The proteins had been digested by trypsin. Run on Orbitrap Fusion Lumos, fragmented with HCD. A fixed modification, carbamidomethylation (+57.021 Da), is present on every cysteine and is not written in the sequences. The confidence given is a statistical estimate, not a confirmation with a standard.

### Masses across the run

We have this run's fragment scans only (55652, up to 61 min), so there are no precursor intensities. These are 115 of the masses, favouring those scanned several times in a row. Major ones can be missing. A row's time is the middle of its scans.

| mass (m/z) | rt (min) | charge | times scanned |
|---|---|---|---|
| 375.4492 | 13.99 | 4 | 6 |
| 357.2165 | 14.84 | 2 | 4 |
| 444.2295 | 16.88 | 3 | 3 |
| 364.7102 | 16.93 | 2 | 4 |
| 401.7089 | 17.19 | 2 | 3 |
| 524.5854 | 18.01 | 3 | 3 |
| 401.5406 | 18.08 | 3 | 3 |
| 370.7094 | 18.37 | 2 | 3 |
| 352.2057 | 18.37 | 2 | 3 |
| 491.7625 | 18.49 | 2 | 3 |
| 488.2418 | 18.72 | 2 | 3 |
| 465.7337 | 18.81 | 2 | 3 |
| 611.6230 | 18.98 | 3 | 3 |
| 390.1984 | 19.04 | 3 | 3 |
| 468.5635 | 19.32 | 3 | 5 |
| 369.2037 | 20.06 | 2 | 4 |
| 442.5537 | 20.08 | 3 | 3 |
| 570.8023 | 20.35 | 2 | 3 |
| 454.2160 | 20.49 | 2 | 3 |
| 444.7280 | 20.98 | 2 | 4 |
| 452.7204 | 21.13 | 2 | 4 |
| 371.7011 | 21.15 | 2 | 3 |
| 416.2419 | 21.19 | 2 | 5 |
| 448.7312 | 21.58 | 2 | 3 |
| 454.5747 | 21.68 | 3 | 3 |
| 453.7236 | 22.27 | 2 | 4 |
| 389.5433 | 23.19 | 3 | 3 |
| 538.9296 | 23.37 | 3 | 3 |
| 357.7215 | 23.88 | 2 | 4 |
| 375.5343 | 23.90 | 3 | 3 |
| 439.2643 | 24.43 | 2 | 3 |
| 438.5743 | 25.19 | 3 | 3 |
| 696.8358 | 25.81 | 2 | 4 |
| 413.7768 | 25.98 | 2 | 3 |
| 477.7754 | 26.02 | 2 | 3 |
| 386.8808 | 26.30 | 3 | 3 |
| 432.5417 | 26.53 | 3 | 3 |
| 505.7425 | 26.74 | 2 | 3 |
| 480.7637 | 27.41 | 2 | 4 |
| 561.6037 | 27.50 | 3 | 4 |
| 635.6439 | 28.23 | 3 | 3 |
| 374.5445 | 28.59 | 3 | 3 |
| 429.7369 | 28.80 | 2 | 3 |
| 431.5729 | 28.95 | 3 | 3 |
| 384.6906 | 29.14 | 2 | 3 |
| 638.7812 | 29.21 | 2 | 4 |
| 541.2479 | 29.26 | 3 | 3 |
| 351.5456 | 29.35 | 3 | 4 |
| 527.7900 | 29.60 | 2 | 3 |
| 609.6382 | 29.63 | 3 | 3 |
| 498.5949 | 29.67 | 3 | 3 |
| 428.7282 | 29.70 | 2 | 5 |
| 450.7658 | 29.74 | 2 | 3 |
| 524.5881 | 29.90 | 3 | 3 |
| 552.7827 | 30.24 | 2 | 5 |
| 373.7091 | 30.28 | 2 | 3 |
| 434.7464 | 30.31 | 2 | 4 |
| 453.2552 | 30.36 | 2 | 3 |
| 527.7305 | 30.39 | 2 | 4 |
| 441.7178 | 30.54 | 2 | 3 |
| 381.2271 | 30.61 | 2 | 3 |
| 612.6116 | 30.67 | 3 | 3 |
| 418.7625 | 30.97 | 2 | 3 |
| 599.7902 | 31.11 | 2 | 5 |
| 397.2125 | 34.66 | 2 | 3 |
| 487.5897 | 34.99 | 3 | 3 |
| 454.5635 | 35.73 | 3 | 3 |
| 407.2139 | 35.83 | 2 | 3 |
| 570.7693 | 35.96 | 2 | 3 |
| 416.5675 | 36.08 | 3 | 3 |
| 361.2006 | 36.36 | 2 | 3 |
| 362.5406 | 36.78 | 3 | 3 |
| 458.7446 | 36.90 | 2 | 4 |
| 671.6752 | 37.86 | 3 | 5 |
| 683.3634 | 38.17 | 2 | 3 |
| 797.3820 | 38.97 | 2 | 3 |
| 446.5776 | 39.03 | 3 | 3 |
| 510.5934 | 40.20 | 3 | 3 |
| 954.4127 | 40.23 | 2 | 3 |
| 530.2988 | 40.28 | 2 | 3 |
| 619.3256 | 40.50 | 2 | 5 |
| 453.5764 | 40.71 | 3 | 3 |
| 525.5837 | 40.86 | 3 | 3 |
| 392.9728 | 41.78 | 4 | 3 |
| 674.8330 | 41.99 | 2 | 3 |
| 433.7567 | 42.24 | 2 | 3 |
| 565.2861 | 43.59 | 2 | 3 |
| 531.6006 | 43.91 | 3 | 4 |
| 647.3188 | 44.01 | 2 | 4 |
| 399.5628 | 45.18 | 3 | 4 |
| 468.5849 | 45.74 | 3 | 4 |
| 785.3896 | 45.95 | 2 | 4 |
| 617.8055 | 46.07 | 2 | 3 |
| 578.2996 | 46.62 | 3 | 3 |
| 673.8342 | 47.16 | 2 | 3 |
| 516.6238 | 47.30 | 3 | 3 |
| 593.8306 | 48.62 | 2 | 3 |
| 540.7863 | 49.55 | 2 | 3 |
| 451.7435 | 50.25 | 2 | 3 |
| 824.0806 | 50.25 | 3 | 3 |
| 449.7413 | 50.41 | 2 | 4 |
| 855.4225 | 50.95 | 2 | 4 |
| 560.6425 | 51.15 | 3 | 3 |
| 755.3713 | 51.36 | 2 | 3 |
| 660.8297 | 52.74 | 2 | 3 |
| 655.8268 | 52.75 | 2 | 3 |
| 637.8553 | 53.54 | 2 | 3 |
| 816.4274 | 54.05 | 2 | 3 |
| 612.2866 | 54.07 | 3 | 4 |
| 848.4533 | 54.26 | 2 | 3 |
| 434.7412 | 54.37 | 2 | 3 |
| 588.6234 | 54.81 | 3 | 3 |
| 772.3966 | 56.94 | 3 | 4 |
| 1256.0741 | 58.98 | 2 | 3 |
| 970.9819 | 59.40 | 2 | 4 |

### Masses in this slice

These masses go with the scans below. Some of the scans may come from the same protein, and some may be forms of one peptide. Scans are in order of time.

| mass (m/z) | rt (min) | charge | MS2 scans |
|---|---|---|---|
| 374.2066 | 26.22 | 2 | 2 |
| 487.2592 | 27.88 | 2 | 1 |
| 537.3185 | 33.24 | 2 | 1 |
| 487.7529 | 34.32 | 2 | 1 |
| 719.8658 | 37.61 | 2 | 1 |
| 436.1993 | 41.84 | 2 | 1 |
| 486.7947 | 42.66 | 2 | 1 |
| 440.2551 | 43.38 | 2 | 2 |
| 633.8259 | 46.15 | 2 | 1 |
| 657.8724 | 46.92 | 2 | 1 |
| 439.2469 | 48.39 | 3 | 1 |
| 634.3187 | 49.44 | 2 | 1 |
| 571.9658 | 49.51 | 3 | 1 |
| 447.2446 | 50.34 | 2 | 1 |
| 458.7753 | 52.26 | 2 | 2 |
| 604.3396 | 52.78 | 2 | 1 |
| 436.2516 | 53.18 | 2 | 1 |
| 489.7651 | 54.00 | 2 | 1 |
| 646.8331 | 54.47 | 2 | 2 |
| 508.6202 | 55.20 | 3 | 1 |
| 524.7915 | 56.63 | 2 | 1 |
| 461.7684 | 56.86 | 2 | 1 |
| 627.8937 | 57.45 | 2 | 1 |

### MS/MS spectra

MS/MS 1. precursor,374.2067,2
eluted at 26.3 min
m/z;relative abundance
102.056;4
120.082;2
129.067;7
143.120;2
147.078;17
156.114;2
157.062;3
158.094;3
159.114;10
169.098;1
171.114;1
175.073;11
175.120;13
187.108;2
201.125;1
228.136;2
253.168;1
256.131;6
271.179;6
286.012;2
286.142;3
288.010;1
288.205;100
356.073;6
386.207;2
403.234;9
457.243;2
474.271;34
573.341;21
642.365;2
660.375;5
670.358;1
Fragment matches: 143.120 -> int(VA-CO), 147.078 -> a2, 157.062 -> b2-H2O, 158.094 -> y1-NH3, 159.114 -> int(SV-CO), 169.098 -> int(SV-H2O), 171.114 -> int(VA), 175.073 -> b2, 175.120 -> y1, 187.108 -> int(SV), 256.131 -> b3-H2O, 271.179 -> y2-NH3, 286.142 -> int(VAD), 288.205 -> y2, 386.207 -> y3-NH3, 403.234 -> y3, 457.243 -> y4-NH3, 474.271 -> y4, 573.341 -> y5, 642.365 -> y6-H2O, 660.375 -> y6
Putative peptide: SSVADLR [0.99]

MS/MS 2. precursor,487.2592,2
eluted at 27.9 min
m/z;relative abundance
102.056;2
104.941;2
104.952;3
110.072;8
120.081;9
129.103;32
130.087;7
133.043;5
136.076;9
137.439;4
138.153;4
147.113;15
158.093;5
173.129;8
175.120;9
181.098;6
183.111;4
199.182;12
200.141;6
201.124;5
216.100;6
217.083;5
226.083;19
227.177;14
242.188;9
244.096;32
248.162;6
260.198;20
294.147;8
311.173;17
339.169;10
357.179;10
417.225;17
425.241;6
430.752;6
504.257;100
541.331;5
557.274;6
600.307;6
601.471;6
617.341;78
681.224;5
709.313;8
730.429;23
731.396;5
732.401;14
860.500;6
Fragment matches: 102.056 -> a1, 158.093 -> y1-NH3, 173.129 -> int(IS-CO), 175.120 -> y1, 199.182 -> int(II-CO), 201.124 -> int(IS), 216.100 -> a2, 226.083 -> b2-H2O, 227.177 -> int(II), 244.096 -> b2, 339.169 -> b3-H2O, 357.179 -> b3, 417.225 -> y4, 504.257 -> y5, 600.307 -> y6-NH3, 617.341 -> y6, 730.429 -> y7
Putative peptide: ENIISGNAR [0.98]

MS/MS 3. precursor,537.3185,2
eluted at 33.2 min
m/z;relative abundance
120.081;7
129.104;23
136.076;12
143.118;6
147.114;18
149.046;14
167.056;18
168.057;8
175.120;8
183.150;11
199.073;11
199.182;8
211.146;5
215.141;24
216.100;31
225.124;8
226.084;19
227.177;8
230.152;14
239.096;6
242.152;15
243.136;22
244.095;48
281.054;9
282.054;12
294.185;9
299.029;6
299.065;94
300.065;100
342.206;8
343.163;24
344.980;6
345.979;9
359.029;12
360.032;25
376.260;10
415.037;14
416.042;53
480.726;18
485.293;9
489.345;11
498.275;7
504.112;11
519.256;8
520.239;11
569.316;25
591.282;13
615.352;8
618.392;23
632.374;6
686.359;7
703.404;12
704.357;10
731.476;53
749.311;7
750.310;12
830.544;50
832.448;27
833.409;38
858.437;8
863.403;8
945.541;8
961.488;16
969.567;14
Fragment matches: 129.104 -> y1-H2O, 147.114 -> y1, 216.100 -> a2, 226.084 -> b2-H2O, 244.095 -> b2, 342.206 -> int(EVL), 343.163 -> b3, 376.260 -> y3, 489.345 -> y4, 618.392 -> y5, 731.476 -> y6, 830.544 -> y7
Putative peptide: NEVLEITKK [0.99]

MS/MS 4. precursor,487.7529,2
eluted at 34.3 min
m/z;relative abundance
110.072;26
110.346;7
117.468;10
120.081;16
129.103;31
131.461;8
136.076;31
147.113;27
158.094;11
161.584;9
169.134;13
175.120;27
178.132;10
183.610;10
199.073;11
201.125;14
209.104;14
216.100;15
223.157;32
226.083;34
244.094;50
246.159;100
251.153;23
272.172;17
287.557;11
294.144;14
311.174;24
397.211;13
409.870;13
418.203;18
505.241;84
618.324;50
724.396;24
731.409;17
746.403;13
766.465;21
Against scan 2, the neutral mass is about 0.99 Da heavier. Recurring here: that scan's b2 and y1. Moved by the same mass: that scan's y4 to 418.203, y5 to 505.241, y6 to 618.324, y7 to 731.409.
Fragment matches: 158.094 -> y1-NH3, 175.120 -> y1, 201.125 -> int(IS), 216.100 -> a2, 226.083 -> b2-H2O, 244.094 -> b2, 246.159 -> y2, 418.203 -> y4, 505.241 -> y5, 618.324 -> y6, 731.409 -> y7
Putative peptide: ENIISGN[Deamidated]AR [0.99]

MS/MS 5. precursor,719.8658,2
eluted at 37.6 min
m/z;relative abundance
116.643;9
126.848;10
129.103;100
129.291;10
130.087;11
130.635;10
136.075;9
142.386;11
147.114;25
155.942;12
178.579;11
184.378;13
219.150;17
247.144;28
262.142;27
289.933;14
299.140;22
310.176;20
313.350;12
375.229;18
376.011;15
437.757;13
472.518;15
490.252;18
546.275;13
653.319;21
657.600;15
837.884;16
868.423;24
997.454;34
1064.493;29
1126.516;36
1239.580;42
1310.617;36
Fragment matches: 129.103 -> y1-H2O, 130.087 -> y1-NH3, 136.075 -> imm. Y, 147.114 -> y1, 262.142 -> y2, 375.229 -> y3, 490.252 -> y4, 653.319 -> y5, 868.423 -> y7, 997.454 -> y8, 1064.493 -> b9, 1239.580 -> y10, 1310.617 -> y11
Putative peptide: KALEETNYDLDK [0.99]

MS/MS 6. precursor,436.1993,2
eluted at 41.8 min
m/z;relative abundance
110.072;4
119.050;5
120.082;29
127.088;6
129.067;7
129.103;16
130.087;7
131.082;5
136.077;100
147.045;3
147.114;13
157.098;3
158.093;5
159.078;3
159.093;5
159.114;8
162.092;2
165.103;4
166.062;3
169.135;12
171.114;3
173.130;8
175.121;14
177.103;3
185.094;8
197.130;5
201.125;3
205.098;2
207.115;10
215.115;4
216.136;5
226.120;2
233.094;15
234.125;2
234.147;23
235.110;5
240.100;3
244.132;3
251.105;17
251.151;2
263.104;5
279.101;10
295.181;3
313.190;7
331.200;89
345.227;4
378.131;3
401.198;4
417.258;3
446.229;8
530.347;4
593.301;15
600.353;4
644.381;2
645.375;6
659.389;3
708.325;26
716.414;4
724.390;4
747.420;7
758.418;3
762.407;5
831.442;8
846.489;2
Fragment matches: 120.082 -> imm. F, 129.103 -> y1-H2O, 130.087 -> y1-NH3, 136.077 -> imm. Y, 147.114 -> y1, 157.098 -> int(PS-CO), 185.094 -> int(PS), 216.136 -> y2-H2O, 234.147 -> y2, 235.110 -> int(DF-CO), 251.105 -> a2, 263.104 -> int(DF), 279.101 -> b2, 313.190 -> y3-H2O, 331.200 -> y3, 378.131 -> int(DFD), 446.229 -> y4, 593.301 -> y5, 708.325 -> y6
Putative peptide: YDFDPSK [0.99]

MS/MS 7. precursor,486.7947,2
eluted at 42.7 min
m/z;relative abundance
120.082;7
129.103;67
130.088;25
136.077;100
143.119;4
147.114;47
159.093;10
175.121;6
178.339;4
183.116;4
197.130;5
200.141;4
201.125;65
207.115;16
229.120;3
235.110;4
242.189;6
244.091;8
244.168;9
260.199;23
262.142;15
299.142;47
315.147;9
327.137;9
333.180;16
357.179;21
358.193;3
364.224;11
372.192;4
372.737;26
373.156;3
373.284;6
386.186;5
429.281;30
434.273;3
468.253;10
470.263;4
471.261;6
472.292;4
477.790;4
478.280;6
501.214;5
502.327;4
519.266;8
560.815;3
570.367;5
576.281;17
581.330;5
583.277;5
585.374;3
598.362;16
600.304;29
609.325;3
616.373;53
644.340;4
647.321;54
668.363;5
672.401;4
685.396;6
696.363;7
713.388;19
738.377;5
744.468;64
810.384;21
Fragment matches: 129.103 -> y1-H2O, 130.088 -> y1-NH3, 147.114 -> y1, 201.125 -> a2, 229.120 -> b2, 242.189 -> y2-H2O, 260.199 -> y2, 357.179 -> int(NEI), 364.224 -> y6-NH3^2, 372.192 -> int(KNE), 372.737 -> y6^2, 373.284 -> y3, 429.281 -> y7^2, 470.263 -> int(NEII), 471.261 -> b4, 477.790 -> parent-H2O^2, 478.280 -> parent-NH3^2, 502.327 -> y4, 583.277 -> b5-NH3, 598.362 -> y5-H2O, 600.304 -> b5, 616.373 -> y5, 685.396 -> a6, 696.363 -> b6-NH3, 713.388 -> b6, 744.468 -> y6
Putative peptide: DLKNEIIK [0.99]
Likely interfering peptide: YYAGWADK (2+), giving 262.142 -> y2, 327.137 -> b2, 333.180 -> y3, 576.281 -> y5, 647.321 -> y6, 810.384 -> y7

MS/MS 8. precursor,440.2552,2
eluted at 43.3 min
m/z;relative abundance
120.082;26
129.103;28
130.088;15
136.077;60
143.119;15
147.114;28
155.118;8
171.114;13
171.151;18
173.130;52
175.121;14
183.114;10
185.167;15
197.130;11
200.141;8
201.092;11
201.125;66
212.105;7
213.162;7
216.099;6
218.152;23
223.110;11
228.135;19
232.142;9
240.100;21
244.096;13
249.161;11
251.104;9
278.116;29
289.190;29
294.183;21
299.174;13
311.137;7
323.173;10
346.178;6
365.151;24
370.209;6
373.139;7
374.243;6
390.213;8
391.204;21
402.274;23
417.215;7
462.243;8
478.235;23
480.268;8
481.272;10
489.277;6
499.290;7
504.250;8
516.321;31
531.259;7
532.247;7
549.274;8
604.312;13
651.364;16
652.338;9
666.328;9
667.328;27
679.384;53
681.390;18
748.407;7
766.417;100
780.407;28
Fragment matches: 129.103 -> y1-H2O, 130.088 -> y1-NH3, 136.077 -> imm. Y, 147.114 -> y1, 173.130 -> a2, 183.114 -> b2-H2O, 200.141 -> y2-H2O, 201.125 -> b2, 218.152 -> y2, 223.110 -> int(SY-CO), 228.135 -> int(NL), 251.104 -> int(SY), 278.116 -> int(YN), 289.190 -> y3, 299.174 -> int(NLA), 346.178 -> b3-H2O, 365.151 -> int(SYN), 370.209 -> int(NLAA), 391.204 -> int(YNL), 402.274 -> y4, 462.243 -> int(YNLA), 478.235 -> b4, 499.290 -> y5-NH3, 516.321 -> y5, 679.384 -> y6, 748.407 -> y7-H2O, 766.417 -> y7
Putative peptide: LSYNLAAK [0.99]

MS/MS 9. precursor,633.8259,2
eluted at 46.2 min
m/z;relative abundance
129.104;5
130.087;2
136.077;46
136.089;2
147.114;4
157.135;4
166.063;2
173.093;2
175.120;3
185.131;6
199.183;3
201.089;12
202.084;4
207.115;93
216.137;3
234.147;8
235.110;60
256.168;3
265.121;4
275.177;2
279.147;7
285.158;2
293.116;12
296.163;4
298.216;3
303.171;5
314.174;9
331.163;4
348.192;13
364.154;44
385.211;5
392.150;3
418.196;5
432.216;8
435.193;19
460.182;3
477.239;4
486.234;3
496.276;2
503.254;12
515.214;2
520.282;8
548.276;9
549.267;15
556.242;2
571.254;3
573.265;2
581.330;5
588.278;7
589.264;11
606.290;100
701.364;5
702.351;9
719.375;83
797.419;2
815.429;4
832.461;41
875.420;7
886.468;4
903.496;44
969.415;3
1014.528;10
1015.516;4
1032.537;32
Fragment matches: 129.104 -> y1-H2O, 130.087 -> y1-NH3, 136.077 -> imm. Y, 147.114 -> y1, 157.135 -> int(AL-CO), 173.093 -> int(EA-CO), 185.131 -> int(AL), 201.089 -> int(EA), 202.084 -> int(NS), 207.115 -> a2, 216.137 -> y2-H2O, 234.147 -> y2, 235.110 -> b2, 265.121 -> int(YE-CO), 285.158 -> int(LGN), 293.116 -> int(YE), 296.163 -> int(EAL-H2O), 298.216 -> int(ALL), 314.174 -> int(EAL), 331.163 -> y3-NH3, 348.192 -> y3, 364.154 -> b3, 418.196 -> y4-NH3, 435.193 -> b4, 477.239 -> int(YEAL), 520.282 -> a5, 548.276 -> b5, 549.267 -> y5, 588.278 -> y6-H2O, 589.264 -> y6-NH3, 606.290 -> y6, 701.364 -> y7-H2O, 702.351 -> y7-NH3, 719.375 -> y7, 815.429 -> y8-NH3, 832.461 -> y8, 886.468 -> y9-NH3, 903.496 -> y9, 1014.528 -> y10-H2O, 1015.516 -> y10-NH3, 1032.537 -> y10
Putative peptide: AYEALLGNSNSK [0.99]

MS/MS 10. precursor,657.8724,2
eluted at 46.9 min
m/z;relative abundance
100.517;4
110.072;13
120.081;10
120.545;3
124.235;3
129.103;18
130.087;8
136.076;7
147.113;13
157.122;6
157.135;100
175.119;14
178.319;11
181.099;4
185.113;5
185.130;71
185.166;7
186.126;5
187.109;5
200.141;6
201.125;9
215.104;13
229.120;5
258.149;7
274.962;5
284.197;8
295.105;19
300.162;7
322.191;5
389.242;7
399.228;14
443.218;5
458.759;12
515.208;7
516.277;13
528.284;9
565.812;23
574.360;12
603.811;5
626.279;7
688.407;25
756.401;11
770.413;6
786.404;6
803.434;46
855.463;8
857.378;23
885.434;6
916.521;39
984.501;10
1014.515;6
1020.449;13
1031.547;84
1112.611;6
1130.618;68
Fragment matches: 129.103 -> y1-H2O, 130.087 -> y1-NH3, 147.113 -> y1, 157.135 -> a2, 185.130 -> b2, 186.126 -> int(GK), 187.109 -> int(VD-CO), 201.125 -> int(DL-CO), 215.104 -> int(VD), 229.120 -> int(DL), 258.149 -> y2-H2O, 284.197 -> b3, 389.242 -> y3, 399.228 -> b4, 443.218 -> int(VDLD), 458.759 -> y8^2, 516.277 -> y9^2, 565.812 -> y10^2, 574.360 -> y5, 688.407 -> y6, 786.404 -> y7-NH3, 803.434 -> y7, 916.521 -> y8, 1014.515 -> y9-NH3, 1031.547 -> y9, 1112.611 -> y10-H2O, 1130.618 -> y10
Putative peptide: AIVDLDNGKIEK [0.99]

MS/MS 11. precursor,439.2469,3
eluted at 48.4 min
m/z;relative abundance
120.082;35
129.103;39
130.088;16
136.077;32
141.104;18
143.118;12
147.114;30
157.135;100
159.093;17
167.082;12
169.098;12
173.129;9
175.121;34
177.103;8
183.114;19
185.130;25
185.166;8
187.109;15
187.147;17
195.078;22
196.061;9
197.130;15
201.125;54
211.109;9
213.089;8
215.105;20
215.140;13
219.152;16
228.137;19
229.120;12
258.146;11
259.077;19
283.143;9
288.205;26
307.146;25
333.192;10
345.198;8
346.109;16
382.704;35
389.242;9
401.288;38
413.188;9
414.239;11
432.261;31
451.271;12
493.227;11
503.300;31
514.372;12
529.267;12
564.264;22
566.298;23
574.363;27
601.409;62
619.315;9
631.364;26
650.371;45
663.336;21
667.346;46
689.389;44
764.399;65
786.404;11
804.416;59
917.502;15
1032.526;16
Against scan 10, the neutral mass is about 0.99 Da heavier. Shared peaks include that scan's b2, y1, y3 and y5. Moved by the same mass, divided by the ion's charge: that scan's y6 to 689.389, y7 to 804.416, y8 to 917.502, y9 to 1032.526, y10^2 to 566.298.
Fragment matches: 129.103 -> y1-H2O, 130.088 -> y1-NH3, 147.114 -> y1, 157.135 -> a2, 185.130 -> b2, 258.146 -> y2-H2O, 345.198 -> y6^2, 389.242 -> y3, 414.239 -> int(N[Deamidated]GKI), 566.298 -> y10^2, 574.363 -> y5, 689.389 -> y6, 786.404 -> y7-H2O, 804.416 -> y7, 917.502 -> y8, 1032.526 -> y9
Putative peptide: AIVDLDN[Deamidated]GKIEK [0.99]

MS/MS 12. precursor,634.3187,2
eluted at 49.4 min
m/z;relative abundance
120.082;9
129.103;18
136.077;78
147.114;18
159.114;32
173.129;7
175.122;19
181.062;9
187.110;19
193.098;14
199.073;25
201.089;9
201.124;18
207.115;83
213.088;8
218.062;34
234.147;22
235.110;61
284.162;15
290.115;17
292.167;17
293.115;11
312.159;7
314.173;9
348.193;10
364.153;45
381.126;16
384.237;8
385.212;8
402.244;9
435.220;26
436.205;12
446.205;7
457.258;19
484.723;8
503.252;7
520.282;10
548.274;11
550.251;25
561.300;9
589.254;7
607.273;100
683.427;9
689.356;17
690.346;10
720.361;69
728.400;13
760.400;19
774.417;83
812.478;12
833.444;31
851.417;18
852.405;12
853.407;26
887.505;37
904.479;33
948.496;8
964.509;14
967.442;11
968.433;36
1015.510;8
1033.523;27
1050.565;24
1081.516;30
Against scan 9, this peptide measures about 0.99 Da heavier. Shared peaks include scan 9's b2, b3, b5, y1, y2 and y3. Shifted by that mass: scan 9's y5 to 550.251, y6 to 607.273, y7 to 720.361, y8 to 833.444, y9 to 904.479.
Fragment matches: 129.103 -> y1-H2O, 136.077 -> imm. Y, 147.114 -> y1, 201.089 -> int(EA), 207.115 -> a2, 234.147 -> y2, 235.110 -> b2, 293.115 -> int(YE), 314.173 -> int(EAL), 348.193 -> y3, 364.153 -> b3, 435.220 -> y4, 520.282 -> a5, 548.274 -> b5, 550.251 -> y5, 589.254 -> y6-H2O, 607.273 -> y6, 720.361 -> y7, 833.444 -> y8, 904.479 -> y9, 1015.510 -> y10-H2O, 1033.523 -> y10
Putative peptide: AYEALLGN[Deamidated]SNSK [0.90]; or AYEALLGNSN[Deamidated]SK [0.05]

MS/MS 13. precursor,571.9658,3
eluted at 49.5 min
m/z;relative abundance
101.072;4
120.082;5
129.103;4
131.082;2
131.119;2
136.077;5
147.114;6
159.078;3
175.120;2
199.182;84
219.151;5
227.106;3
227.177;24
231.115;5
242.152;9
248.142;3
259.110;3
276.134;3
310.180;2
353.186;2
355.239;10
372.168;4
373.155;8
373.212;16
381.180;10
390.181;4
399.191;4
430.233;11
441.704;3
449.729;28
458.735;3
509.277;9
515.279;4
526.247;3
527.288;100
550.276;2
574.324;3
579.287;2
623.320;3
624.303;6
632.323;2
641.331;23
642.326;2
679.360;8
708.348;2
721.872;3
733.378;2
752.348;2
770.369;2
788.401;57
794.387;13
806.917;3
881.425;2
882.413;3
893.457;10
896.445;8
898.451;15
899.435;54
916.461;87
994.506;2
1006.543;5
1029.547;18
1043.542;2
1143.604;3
Fragment matches: 131.082 -> a2, 136.077 -> imm. Y, 159.078 -> b2, 175.120 -> y1, 679.360 -> y6, 708.348 -> b7, 721.872 -> y13^2, 794.387 -> y7, 806.917 -> y15^2, 893.457 -> y8, 1006.543 -> y9, 1143.604 -> y10
Putative peptide: TGLNNAHLVN[Deamidated]GGNIYR [0.85]; or other [0.15]

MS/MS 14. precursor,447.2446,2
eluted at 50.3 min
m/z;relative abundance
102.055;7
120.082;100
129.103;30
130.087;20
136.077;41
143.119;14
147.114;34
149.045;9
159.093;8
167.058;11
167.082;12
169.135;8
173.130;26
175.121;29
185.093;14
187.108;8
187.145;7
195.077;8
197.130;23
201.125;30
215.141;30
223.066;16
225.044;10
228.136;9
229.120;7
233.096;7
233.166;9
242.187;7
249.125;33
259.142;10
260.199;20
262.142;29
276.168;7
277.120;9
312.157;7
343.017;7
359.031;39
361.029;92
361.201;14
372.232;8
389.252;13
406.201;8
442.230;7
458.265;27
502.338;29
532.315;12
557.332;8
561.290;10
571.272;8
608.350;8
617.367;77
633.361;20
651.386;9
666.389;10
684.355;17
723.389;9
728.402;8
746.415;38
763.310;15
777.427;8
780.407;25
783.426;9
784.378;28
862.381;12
Fragment matches: 102.055 -> imm. E, 120.082 -> imm. F, 175.121 -> y1, 249.125 -> a2, 259.142 -> y2-NH3, 276.168 -> y2, 277.120 -> b2, 372.232 -> y3-NH3, 389.252 -> y3, 502.338 -> y4, 617.367 -> y5, 728.402 -> y6-H2O, 746.415 -> y6
Putative peptide: FEDLITR [0.99]

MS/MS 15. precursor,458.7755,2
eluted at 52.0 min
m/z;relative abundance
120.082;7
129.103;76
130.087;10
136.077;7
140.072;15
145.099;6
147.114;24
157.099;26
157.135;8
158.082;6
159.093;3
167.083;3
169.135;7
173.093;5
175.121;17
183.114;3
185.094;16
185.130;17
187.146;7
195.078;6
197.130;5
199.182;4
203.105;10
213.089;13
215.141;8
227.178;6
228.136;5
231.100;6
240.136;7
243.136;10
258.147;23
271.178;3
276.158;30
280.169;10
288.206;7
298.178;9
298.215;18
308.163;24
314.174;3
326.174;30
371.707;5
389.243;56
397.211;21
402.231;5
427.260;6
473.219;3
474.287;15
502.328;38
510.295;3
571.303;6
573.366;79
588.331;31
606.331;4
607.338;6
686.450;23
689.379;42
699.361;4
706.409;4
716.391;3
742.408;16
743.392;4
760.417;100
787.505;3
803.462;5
Fragment matches: 129.103 -> y1-H2O, 130.087 -> y1-NH3, 147.114 -> y1, 203.105 -> a2, 213.089 -> b2-H2O, 231.100 -> b2, 258.147 -> y2-H2O, 276.158 -> y2, 298.215 -> int(IAI), 326.174 -> b3-H2O, 389.243 -> y3, 397.211 -> b4-H2O, 427.260 -> int(AILE), 502.328 -> y4, 510.295 -> b5-H2O, 573.366 -> y5, 686.450 -> y6, 787.505 -> y7
Putative peptide: ETIAILEK [0.99]

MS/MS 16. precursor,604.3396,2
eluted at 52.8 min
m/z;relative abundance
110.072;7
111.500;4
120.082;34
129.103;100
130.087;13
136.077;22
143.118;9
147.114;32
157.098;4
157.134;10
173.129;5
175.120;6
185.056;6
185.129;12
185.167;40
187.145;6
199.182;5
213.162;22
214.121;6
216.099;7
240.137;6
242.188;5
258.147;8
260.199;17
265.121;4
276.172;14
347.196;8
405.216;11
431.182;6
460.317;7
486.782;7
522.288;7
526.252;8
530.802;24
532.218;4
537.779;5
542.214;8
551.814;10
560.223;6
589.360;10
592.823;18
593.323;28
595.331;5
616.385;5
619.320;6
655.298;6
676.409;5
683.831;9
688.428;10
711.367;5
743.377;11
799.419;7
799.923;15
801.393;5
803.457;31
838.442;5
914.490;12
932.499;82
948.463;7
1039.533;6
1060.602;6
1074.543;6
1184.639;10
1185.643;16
Fragment matches: 120.082 -> imm. F, 129.103 -> y1-H2O, 130.087 -> y1-NH3, 147.114 -> y1, 242.188 -> y2-H2O, 260.199 -> y2, 276.172 -> b2, 405.216 -> b3, 431.182 -> int(DVES), 460.317 -> y4, 522.288 -> y9-NH3^2, 530.802 -> y9^2, 589.360 -> y5, 595.331 -> parent-H2O^2, 688.428 -> y6, 803.457 -> y7, 914.490 -> y8-H2O, 932.499 -> y8, 1060.602 -> y9
Putative peptide: FKEDVESILK [0.99]

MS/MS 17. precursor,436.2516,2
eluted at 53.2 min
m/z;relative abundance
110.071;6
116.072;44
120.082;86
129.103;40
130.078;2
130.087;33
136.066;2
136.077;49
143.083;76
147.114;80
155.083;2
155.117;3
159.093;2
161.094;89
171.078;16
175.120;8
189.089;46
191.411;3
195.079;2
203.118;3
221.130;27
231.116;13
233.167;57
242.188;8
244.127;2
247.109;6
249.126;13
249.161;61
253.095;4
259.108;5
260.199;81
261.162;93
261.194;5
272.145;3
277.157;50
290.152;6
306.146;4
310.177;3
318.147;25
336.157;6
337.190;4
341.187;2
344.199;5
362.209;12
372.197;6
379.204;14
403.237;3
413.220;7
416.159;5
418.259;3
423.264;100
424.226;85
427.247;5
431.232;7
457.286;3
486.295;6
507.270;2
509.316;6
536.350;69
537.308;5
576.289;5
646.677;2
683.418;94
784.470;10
Fragment matches: 120.082 -> imm. F, 129.103 -> y1-H2O, 130.087 -> y1-NH3, 136.077 -> imm. Y, 147.114 -> y1, 161.094 -> a2, 171.078 -> b2-H2O, 189.089 -> b2, 221.130 -> int(TF-CO), 231.116 -> int(TF-H2O), 233.167 -> int(FI-CO), 242.188 -> y2-H2O, 249.126 -> int(TF), 249.161 -> int(IY-CO), 260.199 -> y2, 261.162 -> int(FI), 277.157 -> int(IY), 318.147 -> b3-H2O, 336.157 -> b3, 344.199 -> int(TFI-H2O), 362.209 -> int(TFI), 423.264 -> y3, 424.226 -> int(FIY), 427.247 -> parent-H2O^2, 431.232 -> b4-H2O, 536.350 -> y4, 537.308 -> int(FIYI), 683.418 -> y5, 784.470 -> y6
Putative peptide: STFIYIK [0.98]

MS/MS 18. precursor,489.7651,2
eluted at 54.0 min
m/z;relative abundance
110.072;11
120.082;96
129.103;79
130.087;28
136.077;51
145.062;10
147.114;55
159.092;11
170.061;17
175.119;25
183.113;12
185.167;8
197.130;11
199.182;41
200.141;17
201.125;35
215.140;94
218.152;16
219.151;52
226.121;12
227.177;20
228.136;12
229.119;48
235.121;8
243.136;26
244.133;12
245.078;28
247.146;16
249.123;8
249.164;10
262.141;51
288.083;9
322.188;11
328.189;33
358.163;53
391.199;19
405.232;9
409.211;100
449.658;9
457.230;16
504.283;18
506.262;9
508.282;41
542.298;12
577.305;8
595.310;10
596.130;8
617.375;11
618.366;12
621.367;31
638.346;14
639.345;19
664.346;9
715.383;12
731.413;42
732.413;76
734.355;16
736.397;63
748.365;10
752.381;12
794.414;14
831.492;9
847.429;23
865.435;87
Fragment matches: 120.082 -> imm. F, 129.103 -> y1-H2O, 130.087 -> y1-NH3, 147.114 -> y1, 201.125 -> int(DI-CO), 215.140 -> a2, 219.151 -> int(VF-CO), 229.119 -> int(DI), 243.136 -> b2, 244.133 -> y2-H2O, 245.078 -> int(ED), 247.146 -> int(VF), 262.141 -> y2, 328.189 -> int(DIV), 358.163 -> b3, 391.199 -> y3-H2O, 409.211 -> y3, 457.230 -> int(EDIV), 508.282 -> y4, 621.367 -> y5, 736.397 -> y6, 847.429 -> y7-H2O, 865.435 -> y7
Putative peptide: IEDIVFDK [0.99]

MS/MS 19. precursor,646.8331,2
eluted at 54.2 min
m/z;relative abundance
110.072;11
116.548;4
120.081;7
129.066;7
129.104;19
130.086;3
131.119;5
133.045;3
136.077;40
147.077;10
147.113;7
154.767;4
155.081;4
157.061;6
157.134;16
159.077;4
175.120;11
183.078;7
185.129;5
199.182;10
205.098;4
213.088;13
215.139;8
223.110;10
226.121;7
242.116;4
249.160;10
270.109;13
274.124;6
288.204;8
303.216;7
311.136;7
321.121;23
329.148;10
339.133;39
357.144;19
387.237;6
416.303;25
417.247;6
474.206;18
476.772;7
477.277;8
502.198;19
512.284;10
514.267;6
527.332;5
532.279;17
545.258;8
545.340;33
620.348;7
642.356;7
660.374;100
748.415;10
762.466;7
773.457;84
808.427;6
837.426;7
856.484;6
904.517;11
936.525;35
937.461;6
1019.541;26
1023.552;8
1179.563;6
Fragment matches: 129.104 -> y1-H2O, 130.086 -> y1-NH3, 136.077 -> imm. Y, 147.113 -> y1, 155.081 -> a2, 159.077 -> int(AS), 183.078 -> b2, 242.116 -> a3, 270.109 -> b3, 303.216 -> y2, 329.148 -> a4, 339.133 -> b4-H2O, 357.144 -> b4, 387.237 -> y6^2, 416.303 -> y3, 502.198 -> b5-H2O, 512.284 -> y8^2, 514.267 -> int(DEIR), 527.332 -> y4-H2O, 545.340 -> y4, 642.356 -> y5-H2O, 660.374 -> y5, 773.457 -> y6, 936.525 -> y7, 1023.552 -> y8
Putative peptide: [Gln->pyro-Glu]-QASSYIDEIRK [0.99]

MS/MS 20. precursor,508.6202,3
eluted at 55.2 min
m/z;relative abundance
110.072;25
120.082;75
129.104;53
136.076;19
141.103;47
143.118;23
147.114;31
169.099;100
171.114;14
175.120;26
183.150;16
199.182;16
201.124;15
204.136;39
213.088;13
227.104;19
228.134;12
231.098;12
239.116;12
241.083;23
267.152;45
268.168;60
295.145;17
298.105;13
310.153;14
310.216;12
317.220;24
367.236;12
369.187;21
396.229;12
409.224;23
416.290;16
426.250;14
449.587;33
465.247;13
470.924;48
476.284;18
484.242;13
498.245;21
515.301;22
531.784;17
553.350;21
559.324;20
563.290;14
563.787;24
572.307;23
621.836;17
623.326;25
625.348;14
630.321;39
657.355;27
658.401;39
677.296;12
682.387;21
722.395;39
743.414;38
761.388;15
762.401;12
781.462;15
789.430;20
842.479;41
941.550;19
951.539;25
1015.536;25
Fragment matches: 110.072 -> imm. H, 129.104 -> y1-H2O, 147.114 -> y1, 183.150 -> a2, 204.136 -> y2, 317.220 -> y3, 416.290 -> y4, 470.924 -> y13^3, 553.350 -> y5, 563.290 -> y10-H2O^2, 563.787 -> y10-NH3^2, 572.307 -> y10^2, 621.836 -> y11^2, 657.355 -> y12^2, 682.387 -> y6, 781.462 -> y7, 951.539 -> y9-CH4SO, 1015.536 -> y9
Putative peptide: IPAVQSM[Oxidation]VEHVLGK [0.99]

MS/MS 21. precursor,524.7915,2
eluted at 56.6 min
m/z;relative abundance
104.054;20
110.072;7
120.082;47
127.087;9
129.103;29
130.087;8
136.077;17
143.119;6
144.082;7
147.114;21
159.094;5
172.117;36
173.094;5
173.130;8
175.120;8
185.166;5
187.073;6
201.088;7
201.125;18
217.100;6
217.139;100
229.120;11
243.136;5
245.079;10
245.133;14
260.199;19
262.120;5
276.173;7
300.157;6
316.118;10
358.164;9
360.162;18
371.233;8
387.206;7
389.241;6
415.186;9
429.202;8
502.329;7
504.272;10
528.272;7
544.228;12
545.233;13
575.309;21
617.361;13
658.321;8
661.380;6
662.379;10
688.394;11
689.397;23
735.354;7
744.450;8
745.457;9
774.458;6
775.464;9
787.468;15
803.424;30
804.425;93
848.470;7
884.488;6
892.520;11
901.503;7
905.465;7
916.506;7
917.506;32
Fragment matches: 120.082 -> imm. F, 129.103 -> y1-H2O, 130.087 -> y1-NH3, 147.114 -> y1, 260.199 -> y2, 262.120 -> b2, 502.329 -> y4, 617.361 -> y5, 787.468 -> y7, 884.488 -> y8-NH3, 901.503 -> y8
Putative peptide: FNGIDELIK [0.98]

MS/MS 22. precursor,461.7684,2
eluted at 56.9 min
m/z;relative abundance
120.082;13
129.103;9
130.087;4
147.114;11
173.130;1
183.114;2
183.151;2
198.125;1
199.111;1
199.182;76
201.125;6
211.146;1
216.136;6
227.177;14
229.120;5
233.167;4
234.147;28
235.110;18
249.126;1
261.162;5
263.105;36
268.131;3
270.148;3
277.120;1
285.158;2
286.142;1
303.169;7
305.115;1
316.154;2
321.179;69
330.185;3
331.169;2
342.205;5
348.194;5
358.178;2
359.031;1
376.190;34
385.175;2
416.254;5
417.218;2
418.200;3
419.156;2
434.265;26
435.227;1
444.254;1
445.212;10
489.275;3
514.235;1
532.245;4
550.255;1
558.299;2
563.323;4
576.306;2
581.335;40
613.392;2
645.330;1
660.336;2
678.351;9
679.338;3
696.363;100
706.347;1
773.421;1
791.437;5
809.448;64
Fragment matches: 120.082 -> imm. F, 129.103 -> y1-H2O, 130.087 -> y1-NH3, 147.114 -> y1, 173.130 -> int(LS-CO), 183.114 -> int(LS-H2O), 199.182 -> a2, 201.125 -> int(LS), 216.136 -> y2-H2O, 227.177 -> b2, 229.120 -> int(LD), 233.167 -> int(FL-CO), 234.147 -> y2, 235.110 -> int(DF-CO), 261.162 -> int(FL), 263.105 -> int(DF), 303.169 -> y3-H2O, 321.179 -> y3, 330.185 -> int(FLS-H2O), 342.205 -> b3, 348.194 -> int(FLS), 376.190 -> int(LDF), 416.254 -> y4-H2O, 434.265 -> y4, 435.227 -> int(FLSS), 489.275 -> b4, 563.323 -> y5-H2O, 581.335 -> y5, 678.351 -> y6-H2O, 679.338 -> y6-NH3, 696.363 -> y6, 791.437 -> y7-H2O, 809.448 -> y7
Putative peptide: ILDFLSSK [0.99]

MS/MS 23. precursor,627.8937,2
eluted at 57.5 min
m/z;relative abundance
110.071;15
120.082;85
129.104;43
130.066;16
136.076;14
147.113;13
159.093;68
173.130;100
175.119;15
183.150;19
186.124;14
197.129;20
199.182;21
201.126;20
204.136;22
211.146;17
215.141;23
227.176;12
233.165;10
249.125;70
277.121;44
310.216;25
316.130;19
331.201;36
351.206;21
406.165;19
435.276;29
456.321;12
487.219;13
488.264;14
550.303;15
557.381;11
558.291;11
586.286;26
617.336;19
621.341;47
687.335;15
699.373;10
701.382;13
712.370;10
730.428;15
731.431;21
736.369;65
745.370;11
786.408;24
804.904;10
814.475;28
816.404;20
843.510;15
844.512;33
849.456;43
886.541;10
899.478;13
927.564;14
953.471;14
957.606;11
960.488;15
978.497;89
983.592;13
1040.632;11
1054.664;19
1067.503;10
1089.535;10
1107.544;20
Fragment matches: 129.104 -> y1-H2O, 147.113 -> y1, 197.129 -> b2-H2O, 215.141 -> b2, 310.216 -> b3-H2O, 331.201 -> y3, 701.382 -> y6, 814.475 -> y7, 927.564 -> y8, 1040.632 -> y9
Putative peptide: LTLILEQLPSK [0.90]
Likely interfering peptide: FEELNADLFR (2+), giving 175.119 -> y1, 277.121 -> b2, 406.165 -> b3, 435.276 -> y3, 550.303 -> y4, 621.341 -> y5

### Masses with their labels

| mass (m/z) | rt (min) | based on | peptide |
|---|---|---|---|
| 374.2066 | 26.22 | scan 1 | SSVADLR |
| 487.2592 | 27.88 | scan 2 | ENIISGNAR |
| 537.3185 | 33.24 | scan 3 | NEVLEITKK |
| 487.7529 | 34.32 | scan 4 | ENIISGN[Deamidated]AR |
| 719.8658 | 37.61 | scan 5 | KALEETNYDLDK |
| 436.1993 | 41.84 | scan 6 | YDFDPSK |
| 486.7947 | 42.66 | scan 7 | DLKNEIIK |
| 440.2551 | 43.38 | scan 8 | LSYNLAAK |
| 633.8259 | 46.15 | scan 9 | AYEALLGNSNSK |
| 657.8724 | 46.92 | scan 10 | AIVDLDNGKIEK |
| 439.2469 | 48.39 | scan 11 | AIVDLDN[Deamidated]GKIEK |
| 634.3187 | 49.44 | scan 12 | AYEALLGN[Deamidated]SNSK (site uncertain) |
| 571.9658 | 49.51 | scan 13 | TGLNNAHLVN[Deamidated]GGNIYR |
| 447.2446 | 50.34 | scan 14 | FEDLITR |
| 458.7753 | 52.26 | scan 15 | ETIAILEK |
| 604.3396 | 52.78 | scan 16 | FKEDVESILK |
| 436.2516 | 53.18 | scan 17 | STFIYIK |
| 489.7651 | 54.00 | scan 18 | IEDIVFDK |
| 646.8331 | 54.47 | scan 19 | [Gln->pyro-Glu]-QASSYIDEIRK |
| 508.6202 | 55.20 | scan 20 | IPAVQSM[Oxidation]VEHVLGK |
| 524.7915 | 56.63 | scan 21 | FNGIDELIK |
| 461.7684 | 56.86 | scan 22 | ILDFLSSK |
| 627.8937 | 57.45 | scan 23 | LTLILEQLPSK |